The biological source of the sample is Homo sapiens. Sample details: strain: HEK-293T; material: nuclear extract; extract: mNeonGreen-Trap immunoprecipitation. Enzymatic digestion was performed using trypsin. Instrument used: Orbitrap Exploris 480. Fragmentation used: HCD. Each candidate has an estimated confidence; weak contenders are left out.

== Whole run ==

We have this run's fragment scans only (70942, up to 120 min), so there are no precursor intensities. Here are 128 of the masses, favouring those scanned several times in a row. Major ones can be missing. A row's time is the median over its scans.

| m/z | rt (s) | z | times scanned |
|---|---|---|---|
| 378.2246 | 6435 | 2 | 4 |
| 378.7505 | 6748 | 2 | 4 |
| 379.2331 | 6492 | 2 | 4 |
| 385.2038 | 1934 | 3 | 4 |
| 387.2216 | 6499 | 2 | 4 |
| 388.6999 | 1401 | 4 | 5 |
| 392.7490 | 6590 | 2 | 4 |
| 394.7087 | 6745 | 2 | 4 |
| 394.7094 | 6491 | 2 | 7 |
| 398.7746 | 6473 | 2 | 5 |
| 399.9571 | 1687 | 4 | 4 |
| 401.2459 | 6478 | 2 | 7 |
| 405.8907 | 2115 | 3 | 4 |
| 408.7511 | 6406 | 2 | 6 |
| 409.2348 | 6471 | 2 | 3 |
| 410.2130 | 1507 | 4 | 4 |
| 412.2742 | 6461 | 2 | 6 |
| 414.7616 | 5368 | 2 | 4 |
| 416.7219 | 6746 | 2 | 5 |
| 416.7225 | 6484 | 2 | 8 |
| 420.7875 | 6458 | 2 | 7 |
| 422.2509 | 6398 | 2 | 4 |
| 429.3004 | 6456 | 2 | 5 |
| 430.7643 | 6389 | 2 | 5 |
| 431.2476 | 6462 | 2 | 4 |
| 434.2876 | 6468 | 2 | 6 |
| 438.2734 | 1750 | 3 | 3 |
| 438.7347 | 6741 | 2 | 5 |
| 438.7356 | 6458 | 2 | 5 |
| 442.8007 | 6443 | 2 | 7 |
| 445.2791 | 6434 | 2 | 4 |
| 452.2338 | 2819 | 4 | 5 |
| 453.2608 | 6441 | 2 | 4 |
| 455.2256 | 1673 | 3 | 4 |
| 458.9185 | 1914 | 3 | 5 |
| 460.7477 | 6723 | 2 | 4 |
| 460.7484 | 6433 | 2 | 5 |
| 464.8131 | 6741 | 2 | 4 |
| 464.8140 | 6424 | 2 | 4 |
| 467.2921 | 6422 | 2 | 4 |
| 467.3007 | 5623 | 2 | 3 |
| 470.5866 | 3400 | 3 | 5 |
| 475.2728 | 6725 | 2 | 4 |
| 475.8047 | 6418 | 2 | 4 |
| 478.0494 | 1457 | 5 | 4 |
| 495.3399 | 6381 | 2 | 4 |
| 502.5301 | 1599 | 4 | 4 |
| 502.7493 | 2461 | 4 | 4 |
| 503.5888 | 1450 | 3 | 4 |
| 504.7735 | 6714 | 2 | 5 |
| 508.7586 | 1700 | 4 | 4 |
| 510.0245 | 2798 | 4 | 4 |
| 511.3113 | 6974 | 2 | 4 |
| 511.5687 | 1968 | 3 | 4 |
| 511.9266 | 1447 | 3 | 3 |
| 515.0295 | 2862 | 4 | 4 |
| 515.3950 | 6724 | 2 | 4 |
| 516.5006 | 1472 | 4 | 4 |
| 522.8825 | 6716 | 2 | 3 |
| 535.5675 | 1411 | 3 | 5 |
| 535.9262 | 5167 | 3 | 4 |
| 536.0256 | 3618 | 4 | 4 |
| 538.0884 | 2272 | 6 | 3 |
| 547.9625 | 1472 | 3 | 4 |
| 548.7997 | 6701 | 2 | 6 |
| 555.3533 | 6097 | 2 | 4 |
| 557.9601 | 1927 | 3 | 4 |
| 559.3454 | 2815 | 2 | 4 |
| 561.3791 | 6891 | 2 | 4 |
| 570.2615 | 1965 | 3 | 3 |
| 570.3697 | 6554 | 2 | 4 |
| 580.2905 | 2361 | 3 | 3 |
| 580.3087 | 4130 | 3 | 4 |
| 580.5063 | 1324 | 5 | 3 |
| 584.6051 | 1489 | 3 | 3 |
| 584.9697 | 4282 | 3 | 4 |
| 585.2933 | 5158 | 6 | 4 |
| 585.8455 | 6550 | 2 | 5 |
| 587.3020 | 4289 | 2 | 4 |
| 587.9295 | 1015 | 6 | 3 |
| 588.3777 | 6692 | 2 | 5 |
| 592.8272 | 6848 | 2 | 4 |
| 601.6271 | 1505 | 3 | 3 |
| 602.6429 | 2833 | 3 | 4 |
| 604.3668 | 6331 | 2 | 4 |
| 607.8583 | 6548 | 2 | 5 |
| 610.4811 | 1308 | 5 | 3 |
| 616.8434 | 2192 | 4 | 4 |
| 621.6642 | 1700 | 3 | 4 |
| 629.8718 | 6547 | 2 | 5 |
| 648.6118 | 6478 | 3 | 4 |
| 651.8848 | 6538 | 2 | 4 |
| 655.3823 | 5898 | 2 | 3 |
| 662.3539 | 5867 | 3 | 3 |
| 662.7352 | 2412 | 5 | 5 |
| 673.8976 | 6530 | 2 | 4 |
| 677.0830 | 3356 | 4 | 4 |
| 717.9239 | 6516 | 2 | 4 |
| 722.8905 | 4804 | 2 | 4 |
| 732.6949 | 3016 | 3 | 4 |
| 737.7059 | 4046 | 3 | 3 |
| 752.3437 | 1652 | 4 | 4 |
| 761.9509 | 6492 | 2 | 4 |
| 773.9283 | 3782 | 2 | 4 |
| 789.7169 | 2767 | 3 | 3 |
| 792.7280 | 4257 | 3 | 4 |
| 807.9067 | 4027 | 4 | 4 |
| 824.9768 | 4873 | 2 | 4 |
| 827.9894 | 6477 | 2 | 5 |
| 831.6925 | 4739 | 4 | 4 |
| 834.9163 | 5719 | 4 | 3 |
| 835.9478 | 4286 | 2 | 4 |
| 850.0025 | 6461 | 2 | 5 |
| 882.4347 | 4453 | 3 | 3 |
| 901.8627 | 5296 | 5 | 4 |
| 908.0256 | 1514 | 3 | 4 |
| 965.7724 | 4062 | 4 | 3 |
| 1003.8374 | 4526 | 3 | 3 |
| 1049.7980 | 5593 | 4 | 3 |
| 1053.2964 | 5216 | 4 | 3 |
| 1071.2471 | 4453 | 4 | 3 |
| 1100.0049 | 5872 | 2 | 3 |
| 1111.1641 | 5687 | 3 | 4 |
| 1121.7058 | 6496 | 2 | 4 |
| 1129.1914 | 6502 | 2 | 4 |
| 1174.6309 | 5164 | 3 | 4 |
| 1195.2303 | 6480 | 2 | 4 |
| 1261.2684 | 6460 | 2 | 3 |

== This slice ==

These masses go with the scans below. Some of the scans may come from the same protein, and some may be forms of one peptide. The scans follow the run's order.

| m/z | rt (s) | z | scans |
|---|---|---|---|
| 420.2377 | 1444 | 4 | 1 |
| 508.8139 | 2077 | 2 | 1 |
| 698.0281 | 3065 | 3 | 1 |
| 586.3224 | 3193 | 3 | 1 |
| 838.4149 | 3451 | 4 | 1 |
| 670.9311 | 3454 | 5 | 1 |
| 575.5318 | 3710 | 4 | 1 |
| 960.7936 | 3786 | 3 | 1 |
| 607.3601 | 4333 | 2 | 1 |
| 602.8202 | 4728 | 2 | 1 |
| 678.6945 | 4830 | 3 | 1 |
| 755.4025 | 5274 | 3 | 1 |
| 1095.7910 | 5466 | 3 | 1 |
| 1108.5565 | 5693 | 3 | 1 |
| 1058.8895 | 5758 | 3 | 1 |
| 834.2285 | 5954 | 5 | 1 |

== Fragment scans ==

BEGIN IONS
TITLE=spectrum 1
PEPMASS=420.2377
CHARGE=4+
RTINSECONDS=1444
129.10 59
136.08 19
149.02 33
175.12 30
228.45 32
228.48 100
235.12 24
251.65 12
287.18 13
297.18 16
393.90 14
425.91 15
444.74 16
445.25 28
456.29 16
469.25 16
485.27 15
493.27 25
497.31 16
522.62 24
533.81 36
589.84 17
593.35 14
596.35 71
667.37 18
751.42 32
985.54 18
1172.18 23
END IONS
Matched peaks:
175.12  y1 +R
456.29  y4 +ALP
593.35  y5 +H
297.18  y5 2+
751.42  y7 +SA
444.74  y8 2+ +H
493.27  y9 2+ +P
596.35  b6
Proposed sequence: LTRAPGPPHSAHALPR (confidence 0.90)

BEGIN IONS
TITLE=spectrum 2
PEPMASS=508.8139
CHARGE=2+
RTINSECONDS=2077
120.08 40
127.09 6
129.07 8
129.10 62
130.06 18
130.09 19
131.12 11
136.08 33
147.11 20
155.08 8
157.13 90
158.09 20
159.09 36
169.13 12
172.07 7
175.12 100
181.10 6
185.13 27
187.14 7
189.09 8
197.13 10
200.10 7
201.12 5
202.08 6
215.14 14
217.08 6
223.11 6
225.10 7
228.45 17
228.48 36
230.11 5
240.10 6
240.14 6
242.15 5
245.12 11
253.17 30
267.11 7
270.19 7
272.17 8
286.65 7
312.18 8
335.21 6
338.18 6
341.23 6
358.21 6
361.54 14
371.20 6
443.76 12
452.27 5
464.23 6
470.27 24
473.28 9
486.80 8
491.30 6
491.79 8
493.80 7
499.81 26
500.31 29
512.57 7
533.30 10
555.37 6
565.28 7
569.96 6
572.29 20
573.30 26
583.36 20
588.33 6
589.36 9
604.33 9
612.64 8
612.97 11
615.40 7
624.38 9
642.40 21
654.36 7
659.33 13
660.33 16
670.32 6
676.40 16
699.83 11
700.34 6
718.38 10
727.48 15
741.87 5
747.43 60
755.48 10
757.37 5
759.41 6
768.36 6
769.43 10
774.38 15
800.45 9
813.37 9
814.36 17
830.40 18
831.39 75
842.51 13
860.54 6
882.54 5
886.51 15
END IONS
Matched peaks:
175.12  y1 +R
589.36  y5
676.40  y6 +S
747.43  y7 +A
452.27  y8 2+ +R
270.19  b2 +LR
341.23  b3 +A
642.40  b6 +SLT
755.48  b7 +L
842.51  b8 +S
158.09  y1-NH3
245.12  y2-NH3
358.21  y3-NH3
886.51  y8-NH3
443.76  y8-NH3 2+
253.17  b2-NH3
624.38  b6-H2O
727.48  a7
499.81  p-H2O 2+
500.31  p-NH3 2+
Proposed sequence: LRASLTLSR (confidence 0.99)

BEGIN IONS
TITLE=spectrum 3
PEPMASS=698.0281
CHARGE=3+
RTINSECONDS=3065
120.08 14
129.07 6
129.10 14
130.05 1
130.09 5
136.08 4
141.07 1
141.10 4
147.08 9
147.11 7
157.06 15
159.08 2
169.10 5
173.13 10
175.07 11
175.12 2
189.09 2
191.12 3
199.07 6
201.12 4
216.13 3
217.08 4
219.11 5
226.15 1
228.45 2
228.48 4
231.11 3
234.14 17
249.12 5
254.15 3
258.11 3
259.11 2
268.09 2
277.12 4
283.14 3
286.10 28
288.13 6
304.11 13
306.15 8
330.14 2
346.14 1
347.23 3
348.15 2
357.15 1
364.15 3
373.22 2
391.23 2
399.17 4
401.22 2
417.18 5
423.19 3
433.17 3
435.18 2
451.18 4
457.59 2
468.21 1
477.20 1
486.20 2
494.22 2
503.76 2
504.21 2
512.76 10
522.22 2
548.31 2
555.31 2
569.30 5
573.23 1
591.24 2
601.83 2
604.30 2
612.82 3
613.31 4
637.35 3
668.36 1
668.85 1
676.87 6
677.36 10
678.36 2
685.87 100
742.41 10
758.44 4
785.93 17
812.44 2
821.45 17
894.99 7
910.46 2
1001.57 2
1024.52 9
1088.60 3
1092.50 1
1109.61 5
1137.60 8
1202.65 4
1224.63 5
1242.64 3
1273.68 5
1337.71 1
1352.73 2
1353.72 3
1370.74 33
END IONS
Matched peaks:
147.11  y1 +K
234.14  y2 +S
347.23  y3 +I
548.31  y5 +SN
758.44  y7 +PL
1001.57  y9 +SR
1088.60  y10 +S
1202.65  y11 +N
601.83  y11 2+
1273.68  y12 +A
637.35  y12 2+
1370.74  y13 +P
685.87  y13 2+
742.41  y14 2+ +I
785.93  y15 2+ +S
821.45  y16 2+ +A
894.99  y17 2+ +F
175.07  b2 +SS
304.11  b3 +E
451.18  b4 +F
522.22  b5 +A
129.10  y1-H2O
130.09  y1-NH3
216.13  y2-H2O
1352.73  y13-H2O
1353.72  y13-NH3
676.87  y13-H2O 2+
677.36  y13-NH3 2+
812.44  y16-H2O 2+
157.06  b2-H2O
286.10  b3-H2O
433.17  b4-H2O
504.21  b5-H2O
591.24  b6-H2O
147.08  a2
423.19  a4
494.22  a5
141.07  AS-H2O internal
141.10  PA-CO internal
159.08  AS internal
169.10  PA internal
173.13  SI-CO internal
189.09  SE-CO internal
191.12  FA-CO internal
199.07  SE-H2O internal
201.12  SI internal
217.08  SE internal
219.11  FA internal
249.12  EF-CO internal
259.11  EF-H2O internal
277.12  EF internal
283.14  PAN internal
288.13  FAS-H2O internal
306.15  FAS internal
346.14  SEF-H2O internal
348.15  EFA internal
364.15  SEF internal
435.18  SEFA internal
120.08  immonium F
Proposed sequence: SSEFASIPANSSRPLSNISK (confidence 0.99)

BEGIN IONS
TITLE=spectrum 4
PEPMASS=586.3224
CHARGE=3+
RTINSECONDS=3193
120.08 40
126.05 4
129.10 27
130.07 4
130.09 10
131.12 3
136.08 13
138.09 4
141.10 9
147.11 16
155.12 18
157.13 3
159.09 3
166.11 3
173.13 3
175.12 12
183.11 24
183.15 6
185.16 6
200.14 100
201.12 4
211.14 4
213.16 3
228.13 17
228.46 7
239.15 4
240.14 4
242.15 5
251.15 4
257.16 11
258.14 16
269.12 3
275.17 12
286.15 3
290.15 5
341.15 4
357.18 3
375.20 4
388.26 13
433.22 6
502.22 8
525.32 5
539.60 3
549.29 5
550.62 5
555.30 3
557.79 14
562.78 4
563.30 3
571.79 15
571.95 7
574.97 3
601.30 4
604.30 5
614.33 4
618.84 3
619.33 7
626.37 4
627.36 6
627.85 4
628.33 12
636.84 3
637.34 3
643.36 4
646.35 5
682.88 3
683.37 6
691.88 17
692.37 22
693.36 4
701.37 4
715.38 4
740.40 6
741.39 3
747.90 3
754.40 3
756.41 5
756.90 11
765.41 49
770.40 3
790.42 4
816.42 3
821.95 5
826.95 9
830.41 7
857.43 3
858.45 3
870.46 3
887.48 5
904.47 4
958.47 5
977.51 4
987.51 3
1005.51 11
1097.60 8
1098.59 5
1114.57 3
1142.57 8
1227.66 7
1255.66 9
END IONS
Matched peaks:
147.11  y1 +K
275.17  y2 +Q
138.09  y2 2+
388.26  y3 +L
525.32  y4 +H
626.37  y5 +T
740.40  y6 +N
887.48  y7 +F
1097.60  y9 +PL
627.36  y10 2+ +R
691.88  y11 2+ +E
765.41  y12 2+ +F
821.95  y13 2+ +L
228.13  b2 +NL
375.20  b3 +F
129.10  y1-H2O
130.09  y1-NH3
257.16  y2-H2O
258.14  y2-NH3
870.46  y7-NH3
618.84  y10-NH3 2+
682.88  y11-H2O 2+
683.37  y11-NH3 2+
756.41  y12-H2O 2+
756.90  y12-NH3 2+
1114.57  b9-NH3
557.79  b9-NH3 2+
200.14  a2
211.14  PL internal
242.15  LQ internal
251.15  HL internal
286.15  ER internal
433.22  FER internal
120.08  immonium F
Proposed sequence: NLFERPLFNTHLQK (confidence 0.99)

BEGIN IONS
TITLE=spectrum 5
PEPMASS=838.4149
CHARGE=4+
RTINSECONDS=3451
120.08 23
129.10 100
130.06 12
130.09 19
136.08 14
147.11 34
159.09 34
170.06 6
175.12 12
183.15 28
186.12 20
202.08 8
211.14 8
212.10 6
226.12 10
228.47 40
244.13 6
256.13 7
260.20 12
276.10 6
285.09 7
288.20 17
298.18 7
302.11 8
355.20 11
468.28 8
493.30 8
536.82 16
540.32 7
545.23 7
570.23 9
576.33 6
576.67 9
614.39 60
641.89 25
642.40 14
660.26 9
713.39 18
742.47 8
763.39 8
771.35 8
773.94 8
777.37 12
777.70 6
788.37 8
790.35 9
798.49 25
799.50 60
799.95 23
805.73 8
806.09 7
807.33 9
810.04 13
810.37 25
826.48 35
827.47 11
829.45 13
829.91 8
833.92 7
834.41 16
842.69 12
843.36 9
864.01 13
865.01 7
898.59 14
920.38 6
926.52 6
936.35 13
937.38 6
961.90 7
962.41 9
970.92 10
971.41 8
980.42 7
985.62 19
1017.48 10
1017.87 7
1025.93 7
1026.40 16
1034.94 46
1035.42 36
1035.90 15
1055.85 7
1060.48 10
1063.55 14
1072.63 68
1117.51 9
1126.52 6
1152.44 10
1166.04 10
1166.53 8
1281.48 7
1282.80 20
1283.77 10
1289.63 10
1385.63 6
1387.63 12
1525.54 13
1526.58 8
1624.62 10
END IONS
Matched peaks:
147.11  y1 +K
260.20  y2 +I
614.39  y6
742.47  y7 +K
799.50  y8 +G
898.59  y9 +V
985.62  y10 +S
493.30  y10 2+
1072.63  y11 +S
536.82  y11 2+
1282.80  y13 +PI
641.89  y13 2+
799.95  y16 2+ +STQ
864.01  y17 2+ +K
576.33  y17 3+
302.11  b2 +WD
545.23  b4 +KD
660.26  b5 +D
807.33  b6 +F
1152.44  b9 +ESE
1281.48  b10 +E
1525.54  b12 +ED
1624.62  b13 +V
920.38  b15 2+ +KS
970.92  b16 2+ +T
1034.94  b17 2+ +Q
129.10  y1-H2O
130.09  y1-NH3
961.90  b16-H2O 2+
962.41  b16-NH3 2+
1025.93  b17-H2O 2+
833.92  p-H2O 4+
183.15  PI-CO internal
186.12  GK internal
211.14  PI internal
226.12  QP internal
244.13  DK internal
256.13  PAS internal
298.18  PIS internal
355.20  PASV internal
468.28  PASVI internal
120.08  immonium F
159.09  immonium W
Proposed sequence: WDKDDFESEEEDVKSTQPISSVGKPASVIK (confidence 0.99)

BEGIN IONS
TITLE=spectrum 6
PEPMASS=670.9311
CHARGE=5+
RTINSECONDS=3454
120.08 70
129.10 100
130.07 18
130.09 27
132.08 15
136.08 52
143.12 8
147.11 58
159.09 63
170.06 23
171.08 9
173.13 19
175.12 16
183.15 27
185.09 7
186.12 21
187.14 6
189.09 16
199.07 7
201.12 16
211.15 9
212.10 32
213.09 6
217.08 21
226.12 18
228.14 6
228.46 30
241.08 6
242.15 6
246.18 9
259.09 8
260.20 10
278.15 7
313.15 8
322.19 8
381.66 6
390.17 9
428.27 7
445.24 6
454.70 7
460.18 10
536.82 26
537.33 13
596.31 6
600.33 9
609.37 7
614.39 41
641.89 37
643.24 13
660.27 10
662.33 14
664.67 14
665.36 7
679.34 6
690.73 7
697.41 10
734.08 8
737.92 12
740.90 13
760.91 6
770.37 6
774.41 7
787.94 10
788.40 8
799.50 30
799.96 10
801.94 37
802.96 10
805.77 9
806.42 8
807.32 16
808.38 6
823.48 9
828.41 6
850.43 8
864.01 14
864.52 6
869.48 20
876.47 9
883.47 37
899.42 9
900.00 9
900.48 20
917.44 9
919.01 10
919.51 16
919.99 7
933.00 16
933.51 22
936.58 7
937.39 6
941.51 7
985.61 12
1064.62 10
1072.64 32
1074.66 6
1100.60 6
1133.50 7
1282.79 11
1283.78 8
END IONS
Same neutral mass as scan 5, in a different charge state and at about the same time. Shared peaks include scan 5's y8, y10, y11, y11 2+, y13, y13 2+, y16 2+ and y17 2+.
Matched peaks:
147.11  y1 +K
260.20  y2 +I
614.39  y6
799.50  y8 +GK
985.61  y10 +SV
1072.64  y11 +S
536.82  y11 2+
1282.79  y13 +PI
641.89  y13 2+
428.27  y13 3+
799.96  y16 2+ +STQ
864.01  y17 2+ +K
609.37  y18 3+ +V
690.73  y20 3+ +ED
805.77  y23 3+ +SEE
660.27  b5
807.32  b6 +F
129.10  y1-H2O
130.09  y1-NH3
697.41  y14-NH3 2+
643.24  b5-NH3
460.18  b7-NH3 2+
445.24  KSTQ internal
120.08  immonium F
159.09  immonium W
Proposed sequence: WDKDDFESEEEDVKSTQPISSVGKPASVIK (confidence 0.90)

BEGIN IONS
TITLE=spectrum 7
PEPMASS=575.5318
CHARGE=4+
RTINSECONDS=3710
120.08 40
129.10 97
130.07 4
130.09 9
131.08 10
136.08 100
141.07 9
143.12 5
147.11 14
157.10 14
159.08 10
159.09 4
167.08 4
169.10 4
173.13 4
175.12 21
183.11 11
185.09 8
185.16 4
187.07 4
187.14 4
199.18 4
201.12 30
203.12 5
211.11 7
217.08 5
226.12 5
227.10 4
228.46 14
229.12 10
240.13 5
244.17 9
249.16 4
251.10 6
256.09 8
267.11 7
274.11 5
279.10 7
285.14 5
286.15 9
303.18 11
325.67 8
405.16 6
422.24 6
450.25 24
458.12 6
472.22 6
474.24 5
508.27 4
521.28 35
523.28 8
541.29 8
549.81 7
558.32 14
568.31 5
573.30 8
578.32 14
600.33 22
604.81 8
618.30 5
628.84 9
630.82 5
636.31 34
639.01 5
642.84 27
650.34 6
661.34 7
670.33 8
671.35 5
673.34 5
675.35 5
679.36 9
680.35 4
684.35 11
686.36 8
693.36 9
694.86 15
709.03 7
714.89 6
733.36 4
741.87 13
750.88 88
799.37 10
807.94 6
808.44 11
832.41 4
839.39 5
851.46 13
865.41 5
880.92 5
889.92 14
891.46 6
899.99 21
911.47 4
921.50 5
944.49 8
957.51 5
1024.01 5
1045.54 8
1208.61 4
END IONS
Matched peaks:
175.12  y1 +R
303.18  y2 +Q
450.25  y3 +F
521.28  y4 +A
636.31  y5 +D
799.37  y6 +Y
286.15  b2 +ER
472.22  b4 +GE
285.14  b5 2+ +P
549.81  b9 2+
578.32  b10 2+ +G
642.84  b11 2+ +E
693.36  b12 2+ +T
750.88  b13 2+ +D
832.41  b14 2+ +Y
889.92  b15 2+ +D
618.30  y5-H2O
684.35  b12-H2O 2+
741.87  b13-H2O 2+
880.92  b15-H2O 2+
159.08  GE-CO internal
187.07  GE internal
217.08  TD internal
227.10  EP internal
251.10  DY-CO internal
279.10  DY internal
120.08  immonium F
136.08  immonium Y
Proposed sequence: ERGEPIRLFGETDYDAFQR (confidence 0.99)

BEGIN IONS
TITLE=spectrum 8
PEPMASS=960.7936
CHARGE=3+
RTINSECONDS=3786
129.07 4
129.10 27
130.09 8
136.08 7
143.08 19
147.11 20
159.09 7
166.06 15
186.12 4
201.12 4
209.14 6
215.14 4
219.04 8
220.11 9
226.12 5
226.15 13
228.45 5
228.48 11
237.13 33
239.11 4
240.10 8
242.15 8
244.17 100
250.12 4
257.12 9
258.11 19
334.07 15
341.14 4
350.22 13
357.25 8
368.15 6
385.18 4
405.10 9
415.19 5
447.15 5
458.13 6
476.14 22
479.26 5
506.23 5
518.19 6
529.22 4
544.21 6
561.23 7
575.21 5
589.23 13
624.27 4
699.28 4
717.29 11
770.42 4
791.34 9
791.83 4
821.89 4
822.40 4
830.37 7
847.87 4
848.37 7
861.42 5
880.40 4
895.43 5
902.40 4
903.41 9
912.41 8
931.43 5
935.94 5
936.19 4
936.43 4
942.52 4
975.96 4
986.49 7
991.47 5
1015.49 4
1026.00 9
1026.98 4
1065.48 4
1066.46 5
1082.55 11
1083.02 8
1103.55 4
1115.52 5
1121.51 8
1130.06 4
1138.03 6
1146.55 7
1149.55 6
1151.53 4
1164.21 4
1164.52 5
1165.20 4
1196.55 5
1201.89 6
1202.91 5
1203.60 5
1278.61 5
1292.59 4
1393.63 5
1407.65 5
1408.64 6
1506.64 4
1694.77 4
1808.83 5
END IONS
Matched peaks:
147.11  y1 +K
244.17  y2 +P
357.25  y3 +I
1278.61  y11
1407.65  y12 +E
1026.00  y18 2+
1082.55  y19 2+ +I
143.08  b2 +AA
258.11  b3 +D
476.14  b5 +CD
589.23  b6 +L
717.29  b7 +Q
830.37  b8 +I
931.43  b9 +T
129.10  y1-H2O
130.09  y1-NH3
226.15  y2-H2O
240.10  b3-H2O
458.13  b5-H2O
699.28  b7-H2O
561.23  a6
334.07  DCD internal
405.10  ADCD internal
136.08  immonium Y
Proposed sequence: AADCDLQITNAQTKEEYTDDNALIPK (confidence 0.90)

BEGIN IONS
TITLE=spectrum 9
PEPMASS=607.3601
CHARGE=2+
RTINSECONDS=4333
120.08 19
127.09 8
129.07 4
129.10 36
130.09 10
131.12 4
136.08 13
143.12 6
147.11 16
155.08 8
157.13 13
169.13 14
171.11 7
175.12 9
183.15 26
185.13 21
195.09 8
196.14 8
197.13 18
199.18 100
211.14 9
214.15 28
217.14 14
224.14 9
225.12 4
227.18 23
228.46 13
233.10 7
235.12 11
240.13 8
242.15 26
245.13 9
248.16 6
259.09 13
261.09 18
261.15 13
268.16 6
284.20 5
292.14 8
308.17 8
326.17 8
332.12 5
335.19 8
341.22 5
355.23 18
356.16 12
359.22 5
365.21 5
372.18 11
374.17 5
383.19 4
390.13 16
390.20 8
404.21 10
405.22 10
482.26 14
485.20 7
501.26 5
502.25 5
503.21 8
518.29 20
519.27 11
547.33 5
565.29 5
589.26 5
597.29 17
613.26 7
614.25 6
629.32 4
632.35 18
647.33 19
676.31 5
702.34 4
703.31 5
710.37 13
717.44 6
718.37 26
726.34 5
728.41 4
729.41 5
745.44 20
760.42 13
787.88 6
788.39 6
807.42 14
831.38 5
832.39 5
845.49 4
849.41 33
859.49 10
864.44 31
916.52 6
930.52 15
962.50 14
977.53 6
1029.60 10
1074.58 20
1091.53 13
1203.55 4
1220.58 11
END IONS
Matched peaks:
175.12  y1 +R
518.29  y4 +EIT
647.33  y5 +E
760.42  y6 +L
859.49  y7 +V
930.52  y8 +A
1029.60  y9 +V
185.13  b2 +IA
284.20  b3 +V
355.23  b4 +A
501.26  y4-NH3
629.32  y5-H2O
157.13  a2
Proposed sequence: IAVAVLEEITR (confidence 0.90)
Further peaks fit a co-eluting peptide: LIQLMEEIMAEKENK, charge 3, m/z 606.98; its peaks: y1 147.11, b2 227.18, y2 261.15, y3 390.20, y6 718.37, y7 849.41, y8 962.50, y9 1091.53, y10 1220.58

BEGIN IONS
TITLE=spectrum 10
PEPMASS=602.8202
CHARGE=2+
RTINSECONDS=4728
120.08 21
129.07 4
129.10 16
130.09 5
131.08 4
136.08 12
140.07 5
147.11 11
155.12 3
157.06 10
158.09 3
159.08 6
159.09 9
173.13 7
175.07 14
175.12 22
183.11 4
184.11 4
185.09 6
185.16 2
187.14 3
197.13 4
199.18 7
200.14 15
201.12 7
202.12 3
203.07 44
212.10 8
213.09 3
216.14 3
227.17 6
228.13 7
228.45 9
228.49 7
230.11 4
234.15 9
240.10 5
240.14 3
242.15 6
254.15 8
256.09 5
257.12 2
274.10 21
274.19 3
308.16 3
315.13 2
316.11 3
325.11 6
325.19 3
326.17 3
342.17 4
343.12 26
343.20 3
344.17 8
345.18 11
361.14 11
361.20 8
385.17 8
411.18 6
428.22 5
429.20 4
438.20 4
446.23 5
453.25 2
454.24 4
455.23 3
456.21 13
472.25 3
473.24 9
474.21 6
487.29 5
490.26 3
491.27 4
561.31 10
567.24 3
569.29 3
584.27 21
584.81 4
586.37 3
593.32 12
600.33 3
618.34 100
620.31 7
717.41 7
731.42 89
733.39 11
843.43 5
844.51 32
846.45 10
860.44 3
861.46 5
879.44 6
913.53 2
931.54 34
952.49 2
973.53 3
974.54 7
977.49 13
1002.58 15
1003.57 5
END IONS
Matched peaks:
175.12  y1 +R
361.20  y2 +W
561.31  y4 +SL
618.34  y5 +G
731.42  y6 +L
844.51  y7 +L
931.54  y8 +S
1002.58  y9 +A
203.07  b2 +SD
274.10  b3 +A
361.14  b4 +S
158.09  y1-NH3
344.17  y2-NH3
600.33  y5-H2O
913.53  y8-H2O
256.09  b3-H2O
343.12  b4-H2O
456.21  b5-H2O
569.29  b6-H2O
175.07  a2
131.08  AS-CO internal
159.08  AS internal
173.13  SL-CO internal
183.11  SL-H2O internal
199.18  LL-CO internal
201.12  SL internal
227.17  LL internal
159.09  immonium W
Proposed sequence: SDASLLGSLWR (confidence 0.99)

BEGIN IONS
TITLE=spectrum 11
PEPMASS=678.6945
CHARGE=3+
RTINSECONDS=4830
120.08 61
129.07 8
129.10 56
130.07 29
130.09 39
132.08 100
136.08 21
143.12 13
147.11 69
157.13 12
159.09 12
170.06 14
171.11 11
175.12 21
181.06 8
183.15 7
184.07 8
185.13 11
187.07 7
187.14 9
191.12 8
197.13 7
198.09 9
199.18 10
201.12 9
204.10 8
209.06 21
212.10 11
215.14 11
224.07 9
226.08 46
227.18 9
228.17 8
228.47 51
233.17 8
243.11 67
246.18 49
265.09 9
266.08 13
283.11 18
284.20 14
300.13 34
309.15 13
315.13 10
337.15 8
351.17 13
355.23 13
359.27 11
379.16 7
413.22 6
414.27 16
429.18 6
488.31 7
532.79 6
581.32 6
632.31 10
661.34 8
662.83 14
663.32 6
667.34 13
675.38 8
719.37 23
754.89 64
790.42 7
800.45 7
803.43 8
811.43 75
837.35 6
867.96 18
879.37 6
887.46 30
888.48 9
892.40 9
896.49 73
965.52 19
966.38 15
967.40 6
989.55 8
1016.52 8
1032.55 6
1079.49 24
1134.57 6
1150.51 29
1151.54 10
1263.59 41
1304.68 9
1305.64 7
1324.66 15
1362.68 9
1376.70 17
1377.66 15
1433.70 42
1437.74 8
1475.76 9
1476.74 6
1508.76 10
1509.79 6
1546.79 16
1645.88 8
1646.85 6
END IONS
Matched peaks:
147.11  y1 +K
246.18  y2 +V
359.27  y3 +I
488.31  y4 +E
803.43  y6 +WE
1324.66  y10
662.83  y10 2+
1437.74  y11 +L
719.37  y11 2+
1508.76  y12 +A
754.89  y12 2+
811.43  y13 2+ +I
867.96  y14 2+ +I
896.49  y15 2+ +G
243.11  b2 +NQ
300.13  b3 +G
413.22  b4 +I
1546.79  b13
129.10  y1-H2O
130.09  y1-NH3
228.17  y2-H2O
226.08  b2-NH3
283.11  b3-NH3
284.20  GII internal
355.23  GIIA internal
136.08  immonium Y
159.09  immonium W
Proposed sequence: NQGIIALSYRDWEEIVK (confidence 0.99)

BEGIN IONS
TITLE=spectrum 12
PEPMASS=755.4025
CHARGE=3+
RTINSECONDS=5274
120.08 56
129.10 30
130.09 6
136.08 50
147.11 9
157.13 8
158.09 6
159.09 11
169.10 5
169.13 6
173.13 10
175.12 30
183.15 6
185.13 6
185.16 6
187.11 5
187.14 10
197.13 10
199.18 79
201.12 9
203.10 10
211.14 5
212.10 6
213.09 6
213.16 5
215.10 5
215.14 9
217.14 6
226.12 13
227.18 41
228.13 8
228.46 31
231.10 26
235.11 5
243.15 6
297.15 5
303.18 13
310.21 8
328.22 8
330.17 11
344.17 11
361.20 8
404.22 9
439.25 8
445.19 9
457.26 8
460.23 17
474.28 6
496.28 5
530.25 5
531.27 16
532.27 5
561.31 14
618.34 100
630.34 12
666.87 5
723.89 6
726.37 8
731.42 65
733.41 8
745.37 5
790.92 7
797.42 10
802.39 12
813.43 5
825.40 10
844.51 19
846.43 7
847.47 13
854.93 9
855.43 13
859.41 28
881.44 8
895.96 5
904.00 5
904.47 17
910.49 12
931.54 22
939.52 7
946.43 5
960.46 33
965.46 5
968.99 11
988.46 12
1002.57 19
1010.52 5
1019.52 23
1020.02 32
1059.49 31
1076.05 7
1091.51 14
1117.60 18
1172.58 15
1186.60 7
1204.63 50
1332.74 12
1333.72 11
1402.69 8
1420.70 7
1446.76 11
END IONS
Compared with scan 10, the neutral mass is about 1059.56 Da heavier. Shared peaks include scan 10's y1, y2, y4, y5, y6, y7, y8 and y9. Moved by the same mass: scan 10's b4 to 1420.70 (b13 here).
Matched peaks:
175.12  y1 +R
361.20  y2 +W
474.28  y3 +L
561.31  y4 +S
618.34  y5 +G
731.42  y6 +L
844.51  y7 +L
931.54  y8 +S
1002.57  y9 +A
1117.60  y10 +D
1204.63  y11 +S
1332.74  y12 +K
666.87  y12 2+
1446.76  y13 +N
723.89  y13 2+
797.42  y14 2+ +F
854.93  y15 2+ +D
904.47  y16 2+ +V
968.99  y17 2+ +E
1019.52  y18 2+ +T
1076.05  y19 2+ +L
227.18  b2 +LL
328.22  b3 +T
457.26  b4 +E
1420.70  b13
895.96  b17 2+
158.09  y1-NH3
344.17  y2-NH3
846.43  y15-NH3 2+
1010.52  y18-H2O 2+
310.21  b3-H2O
439.25  b4-H2O
1402.69  b13-H2O
199.18  a2
173.13  SL-CO internal
187.11  VD-CO internal
187.14  LT-CO internal
197.13  LT-H2O internal
201.12  SL internal
203.10  TE-CO internal
213.09  TE-H2O internal
215.10  VD internal
215.14  LT internal
231.10  TE internal
243.15  NK internal
330.17  TEV internal
445.19  TEVD internal
120.08  immonium F
159.09  immonium W
855.43  y15 2+ M+1
1020.02  y18 2+ M+1
Proposed sequence: LLTEVDFNKSDASLLGSLWR (confidence 0.99)

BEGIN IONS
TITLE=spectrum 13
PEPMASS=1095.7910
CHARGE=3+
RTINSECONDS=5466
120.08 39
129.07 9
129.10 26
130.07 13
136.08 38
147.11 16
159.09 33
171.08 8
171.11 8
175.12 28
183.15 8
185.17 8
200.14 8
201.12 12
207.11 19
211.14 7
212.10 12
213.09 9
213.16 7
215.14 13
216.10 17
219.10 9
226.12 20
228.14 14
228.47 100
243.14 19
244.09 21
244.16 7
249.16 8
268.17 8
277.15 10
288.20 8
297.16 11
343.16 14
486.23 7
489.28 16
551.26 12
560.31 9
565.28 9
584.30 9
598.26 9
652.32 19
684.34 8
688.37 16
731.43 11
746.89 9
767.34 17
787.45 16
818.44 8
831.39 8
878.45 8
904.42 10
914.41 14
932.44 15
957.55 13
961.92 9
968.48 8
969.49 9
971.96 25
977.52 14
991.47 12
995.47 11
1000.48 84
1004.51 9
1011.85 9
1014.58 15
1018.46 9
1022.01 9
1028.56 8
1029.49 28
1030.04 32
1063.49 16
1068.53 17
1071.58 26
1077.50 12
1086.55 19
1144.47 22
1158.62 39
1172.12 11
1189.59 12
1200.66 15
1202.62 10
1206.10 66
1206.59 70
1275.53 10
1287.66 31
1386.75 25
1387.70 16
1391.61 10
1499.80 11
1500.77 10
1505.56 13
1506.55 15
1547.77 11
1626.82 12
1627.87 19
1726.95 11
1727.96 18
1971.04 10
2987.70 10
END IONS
Matched peaks:
147.11  y1 +K
551.26  y5
652.32  y6 +T
767.34  y7 +D
914.41  y8 +F
1144.47  y10 +DD
1505.56  y13 +DDM
243.14  b2 +LE
1063.49  b10
129.10  y1-H2O
215.14  a2
120.08  immonium F
159.09  immonium W
1506.55  y13 M+1
Proposed sequence: LEFSSSPDSLSTINDWDDMDDFDTSETSK at M+1 (confidence 0.85) or something else (confidence 0.15)

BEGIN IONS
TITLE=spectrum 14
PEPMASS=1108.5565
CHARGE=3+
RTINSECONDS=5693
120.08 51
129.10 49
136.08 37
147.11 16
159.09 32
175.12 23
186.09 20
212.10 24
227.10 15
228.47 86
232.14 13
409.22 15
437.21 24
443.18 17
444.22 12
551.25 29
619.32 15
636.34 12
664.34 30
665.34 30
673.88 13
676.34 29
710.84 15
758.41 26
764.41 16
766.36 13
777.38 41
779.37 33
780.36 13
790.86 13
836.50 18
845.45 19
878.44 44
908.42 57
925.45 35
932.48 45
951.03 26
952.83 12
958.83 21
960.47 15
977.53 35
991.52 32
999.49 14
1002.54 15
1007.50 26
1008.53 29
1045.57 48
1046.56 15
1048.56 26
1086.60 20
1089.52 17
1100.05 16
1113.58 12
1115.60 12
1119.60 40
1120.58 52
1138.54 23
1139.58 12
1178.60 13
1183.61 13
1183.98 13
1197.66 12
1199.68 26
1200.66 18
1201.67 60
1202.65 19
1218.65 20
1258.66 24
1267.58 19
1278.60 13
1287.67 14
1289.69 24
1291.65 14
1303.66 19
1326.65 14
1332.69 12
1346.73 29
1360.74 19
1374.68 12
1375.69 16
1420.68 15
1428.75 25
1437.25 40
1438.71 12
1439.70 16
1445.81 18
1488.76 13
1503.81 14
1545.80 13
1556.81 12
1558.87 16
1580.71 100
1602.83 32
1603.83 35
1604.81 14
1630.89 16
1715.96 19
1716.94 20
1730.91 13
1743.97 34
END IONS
Matched peaks:
175.12  y1 +R
619.32  y6
676.34  y7 +G
777.38  y8 +T
908.42  y9 +M
1007.50  y10 +V
1138.54  y11 +M
1267.58  y12 +E
1580.71  y15 +PSE
790.86  y15 2+
1086.60  b10
1199.68  b11 +L
1346.73  b12 +F
673.88  b12 2+
1445.81  b13 +V
1630.89  b15 +GQ
1743.97  b16 +L
443.18  PSEE internal
120.08  immonium F
Proposed sequence: LFGALLERGELFVGQLPSEEMVMTGSQGATR (confidence 0.90)

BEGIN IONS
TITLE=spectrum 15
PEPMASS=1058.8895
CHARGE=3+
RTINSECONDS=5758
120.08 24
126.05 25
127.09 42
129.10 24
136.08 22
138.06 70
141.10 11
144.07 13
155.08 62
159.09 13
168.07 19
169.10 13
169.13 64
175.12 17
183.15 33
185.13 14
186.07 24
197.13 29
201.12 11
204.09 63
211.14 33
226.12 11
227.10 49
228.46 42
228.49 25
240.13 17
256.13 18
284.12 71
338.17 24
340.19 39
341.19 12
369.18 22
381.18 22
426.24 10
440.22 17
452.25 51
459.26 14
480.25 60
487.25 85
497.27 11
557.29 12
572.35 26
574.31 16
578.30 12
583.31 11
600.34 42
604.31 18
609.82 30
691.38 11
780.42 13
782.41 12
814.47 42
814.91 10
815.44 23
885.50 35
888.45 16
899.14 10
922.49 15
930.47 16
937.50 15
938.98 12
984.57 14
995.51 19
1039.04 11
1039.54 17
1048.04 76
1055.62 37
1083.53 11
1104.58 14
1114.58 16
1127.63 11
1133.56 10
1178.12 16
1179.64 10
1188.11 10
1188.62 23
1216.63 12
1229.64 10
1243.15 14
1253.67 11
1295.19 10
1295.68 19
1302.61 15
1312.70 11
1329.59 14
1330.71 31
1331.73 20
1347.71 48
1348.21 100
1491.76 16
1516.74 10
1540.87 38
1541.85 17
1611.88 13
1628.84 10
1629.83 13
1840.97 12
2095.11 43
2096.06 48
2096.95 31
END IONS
Matched peaks:
604.31  y5
1302.61  y12
1628.84  y15 +LGR
814.91  y15 2+
1048.04  y20 2+
1104.58  y21 2+ +I
1178.12  y22 2+ +F
1347.71  y25 2+ +PLE
155.08  b2 +GP
284.12  b3 +E
381.18  b4 +P
480.25  b5 +V
201.12  y2-H2O
1039.04  y20-H2O 2+
1039.54  y20-NH3 2+
1229.64  b12-H2O
127.09  a2
256.13  a3
452.25  a5
340.19  PLE internal
487.25  PLEF internal
600.34  PLEFI internal
120.08  immonium F
1348.21  y25 2+ M+1
1629.83  y15 M+1
Proposed sequence: GPEPVPLEFIPAQGLLGRPGELCAQHFTLS at M+1 (confidence 0.90)

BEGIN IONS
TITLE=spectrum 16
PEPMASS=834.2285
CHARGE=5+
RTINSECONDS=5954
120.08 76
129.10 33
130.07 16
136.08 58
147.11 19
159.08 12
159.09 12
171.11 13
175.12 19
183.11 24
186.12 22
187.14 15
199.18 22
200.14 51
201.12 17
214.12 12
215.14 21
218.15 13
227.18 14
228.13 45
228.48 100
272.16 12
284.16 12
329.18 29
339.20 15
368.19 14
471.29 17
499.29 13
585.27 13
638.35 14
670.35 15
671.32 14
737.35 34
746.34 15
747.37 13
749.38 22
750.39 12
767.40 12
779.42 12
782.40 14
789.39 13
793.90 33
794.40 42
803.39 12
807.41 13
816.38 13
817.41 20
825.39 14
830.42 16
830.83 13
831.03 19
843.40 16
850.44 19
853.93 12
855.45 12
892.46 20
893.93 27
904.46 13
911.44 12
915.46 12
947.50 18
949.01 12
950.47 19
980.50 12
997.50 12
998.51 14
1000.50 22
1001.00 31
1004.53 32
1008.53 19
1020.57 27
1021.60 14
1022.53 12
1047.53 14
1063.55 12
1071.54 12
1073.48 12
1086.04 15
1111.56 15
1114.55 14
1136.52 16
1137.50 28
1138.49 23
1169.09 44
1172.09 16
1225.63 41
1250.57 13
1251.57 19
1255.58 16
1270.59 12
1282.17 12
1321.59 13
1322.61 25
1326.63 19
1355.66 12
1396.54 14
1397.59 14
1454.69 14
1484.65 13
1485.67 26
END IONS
Matched peaks:
147.11  y1 +K
218.15  y2 +A
1355.66  y12
853.93  y15 2+ +HLT
904.46  y16 2+ +T
1004.53  y18 2+ +SL
1111.56  y20 2+ +DV
1169.09  y21 2+ +D
1225.63  y22 2+ +L
817.41  y22 3+
1282.17  y23 2+ +I
228.13  b2 +QV
129.10  y1-H2O
201.12  y2-NH3
329.18  y3-H2O
499.29  y5-H2O
585.27  b11-NH3 2+
1270.59  b12-NH3
737.35  b14-H2O 2+
793.90  b15-H2O 2+
794.40  b15-NH3 2+
850.44  b16-H2O 2+
1071.54  b20-H2O 2+
1172.09  b22-NH3 2+
200.14  a2
830.83  p-NH3 5+
120.08  immonium F
831.03  p-NH3 5+ M+1
Proposed sequence: QVSDDLTERAATFGLILDDVSLTHLTFGKEFTEAVEAK (confidence 0.90)

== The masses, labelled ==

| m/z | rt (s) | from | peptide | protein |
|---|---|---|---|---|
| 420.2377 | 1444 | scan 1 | LTRAPGPPHSAHALPR | GTSE1 |
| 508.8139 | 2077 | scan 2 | LRASLTLSR | TMEM177 |
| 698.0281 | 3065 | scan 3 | SSEFASIPANSSRPLSNISK | GTSE1 |
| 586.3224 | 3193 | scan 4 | NLFERPLFNTHLQK | BLM |
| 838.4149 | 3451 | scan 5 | WDKDDFESEEEDVKSTQPISSVGKPASVIK | RBBP6 |
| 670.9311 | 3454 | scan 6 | WDKDDFESEEEDVKSTQPISSVGKPASVIK | RBBP6 |
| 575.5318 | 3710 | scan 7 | ERGEPIRLFGETDYDAFQR | PRPF18 |
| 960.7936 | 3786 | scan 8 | AADCDLQITNAQTKEEYTDDNALIPK | RBBP6 |
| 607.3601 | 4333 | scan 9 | IAVAVLEEITR | RGPD8 |
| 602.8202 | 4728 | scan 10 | SDASLLGSLWR | BLM |
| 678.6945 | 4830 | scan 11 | NQGIIALSYRDWEEIVK | NSMCE4A |
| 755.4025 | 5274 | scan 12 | LLTEVDFNKSDASLLGSLWR | BLM |
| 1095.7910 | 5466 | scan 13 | LEFSSSPDSLSTINDWDDMDDFDTSETSK at M+1 | BLM |
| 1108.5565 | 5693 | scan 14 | LFGALLERGELFVGQLPSEEMVMTGSQGATR | NOC4L |
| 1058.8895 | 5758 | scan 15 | GPEPVPLEFIPAQGLLGRPGELCAQHFTLS at M+1 | NOC4L |
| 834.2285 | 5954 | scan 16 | QVSDDLTERAATFGLILDDVSLTHLTFGKEFTEAVEAK | PHB1 |

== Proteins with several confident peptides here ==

- Scans 1 and 3: 2 peptides of G2 and S phase-expressed protein 1 (GTSE1, Q9NYZ3). These scans cover residues 199-214 and 353-372 of its 739 residues.
- Scans 4, 10, 12 and 13: 4 peptides of RecQ-like DNA helicase BLM (BLM, P54132). These scans cover residues 139-167, 410-429 and 485-498 of its 1417 residues.
- Scans 5, 6 and 8: 2 peptides of E3 ubiquitin-protein ligase RBBP6 (RBBP6, Q7Z6E9). These scans cover residues 41-66 and 1321-1350 of its 1792 residues.
- Scans 14 and 15: 2 peptides of Nucleolar complex protein 4 homolog (NOC4L, Q9BVI4). These scans cover residues 56-86 and 487-516 of its 516 residues.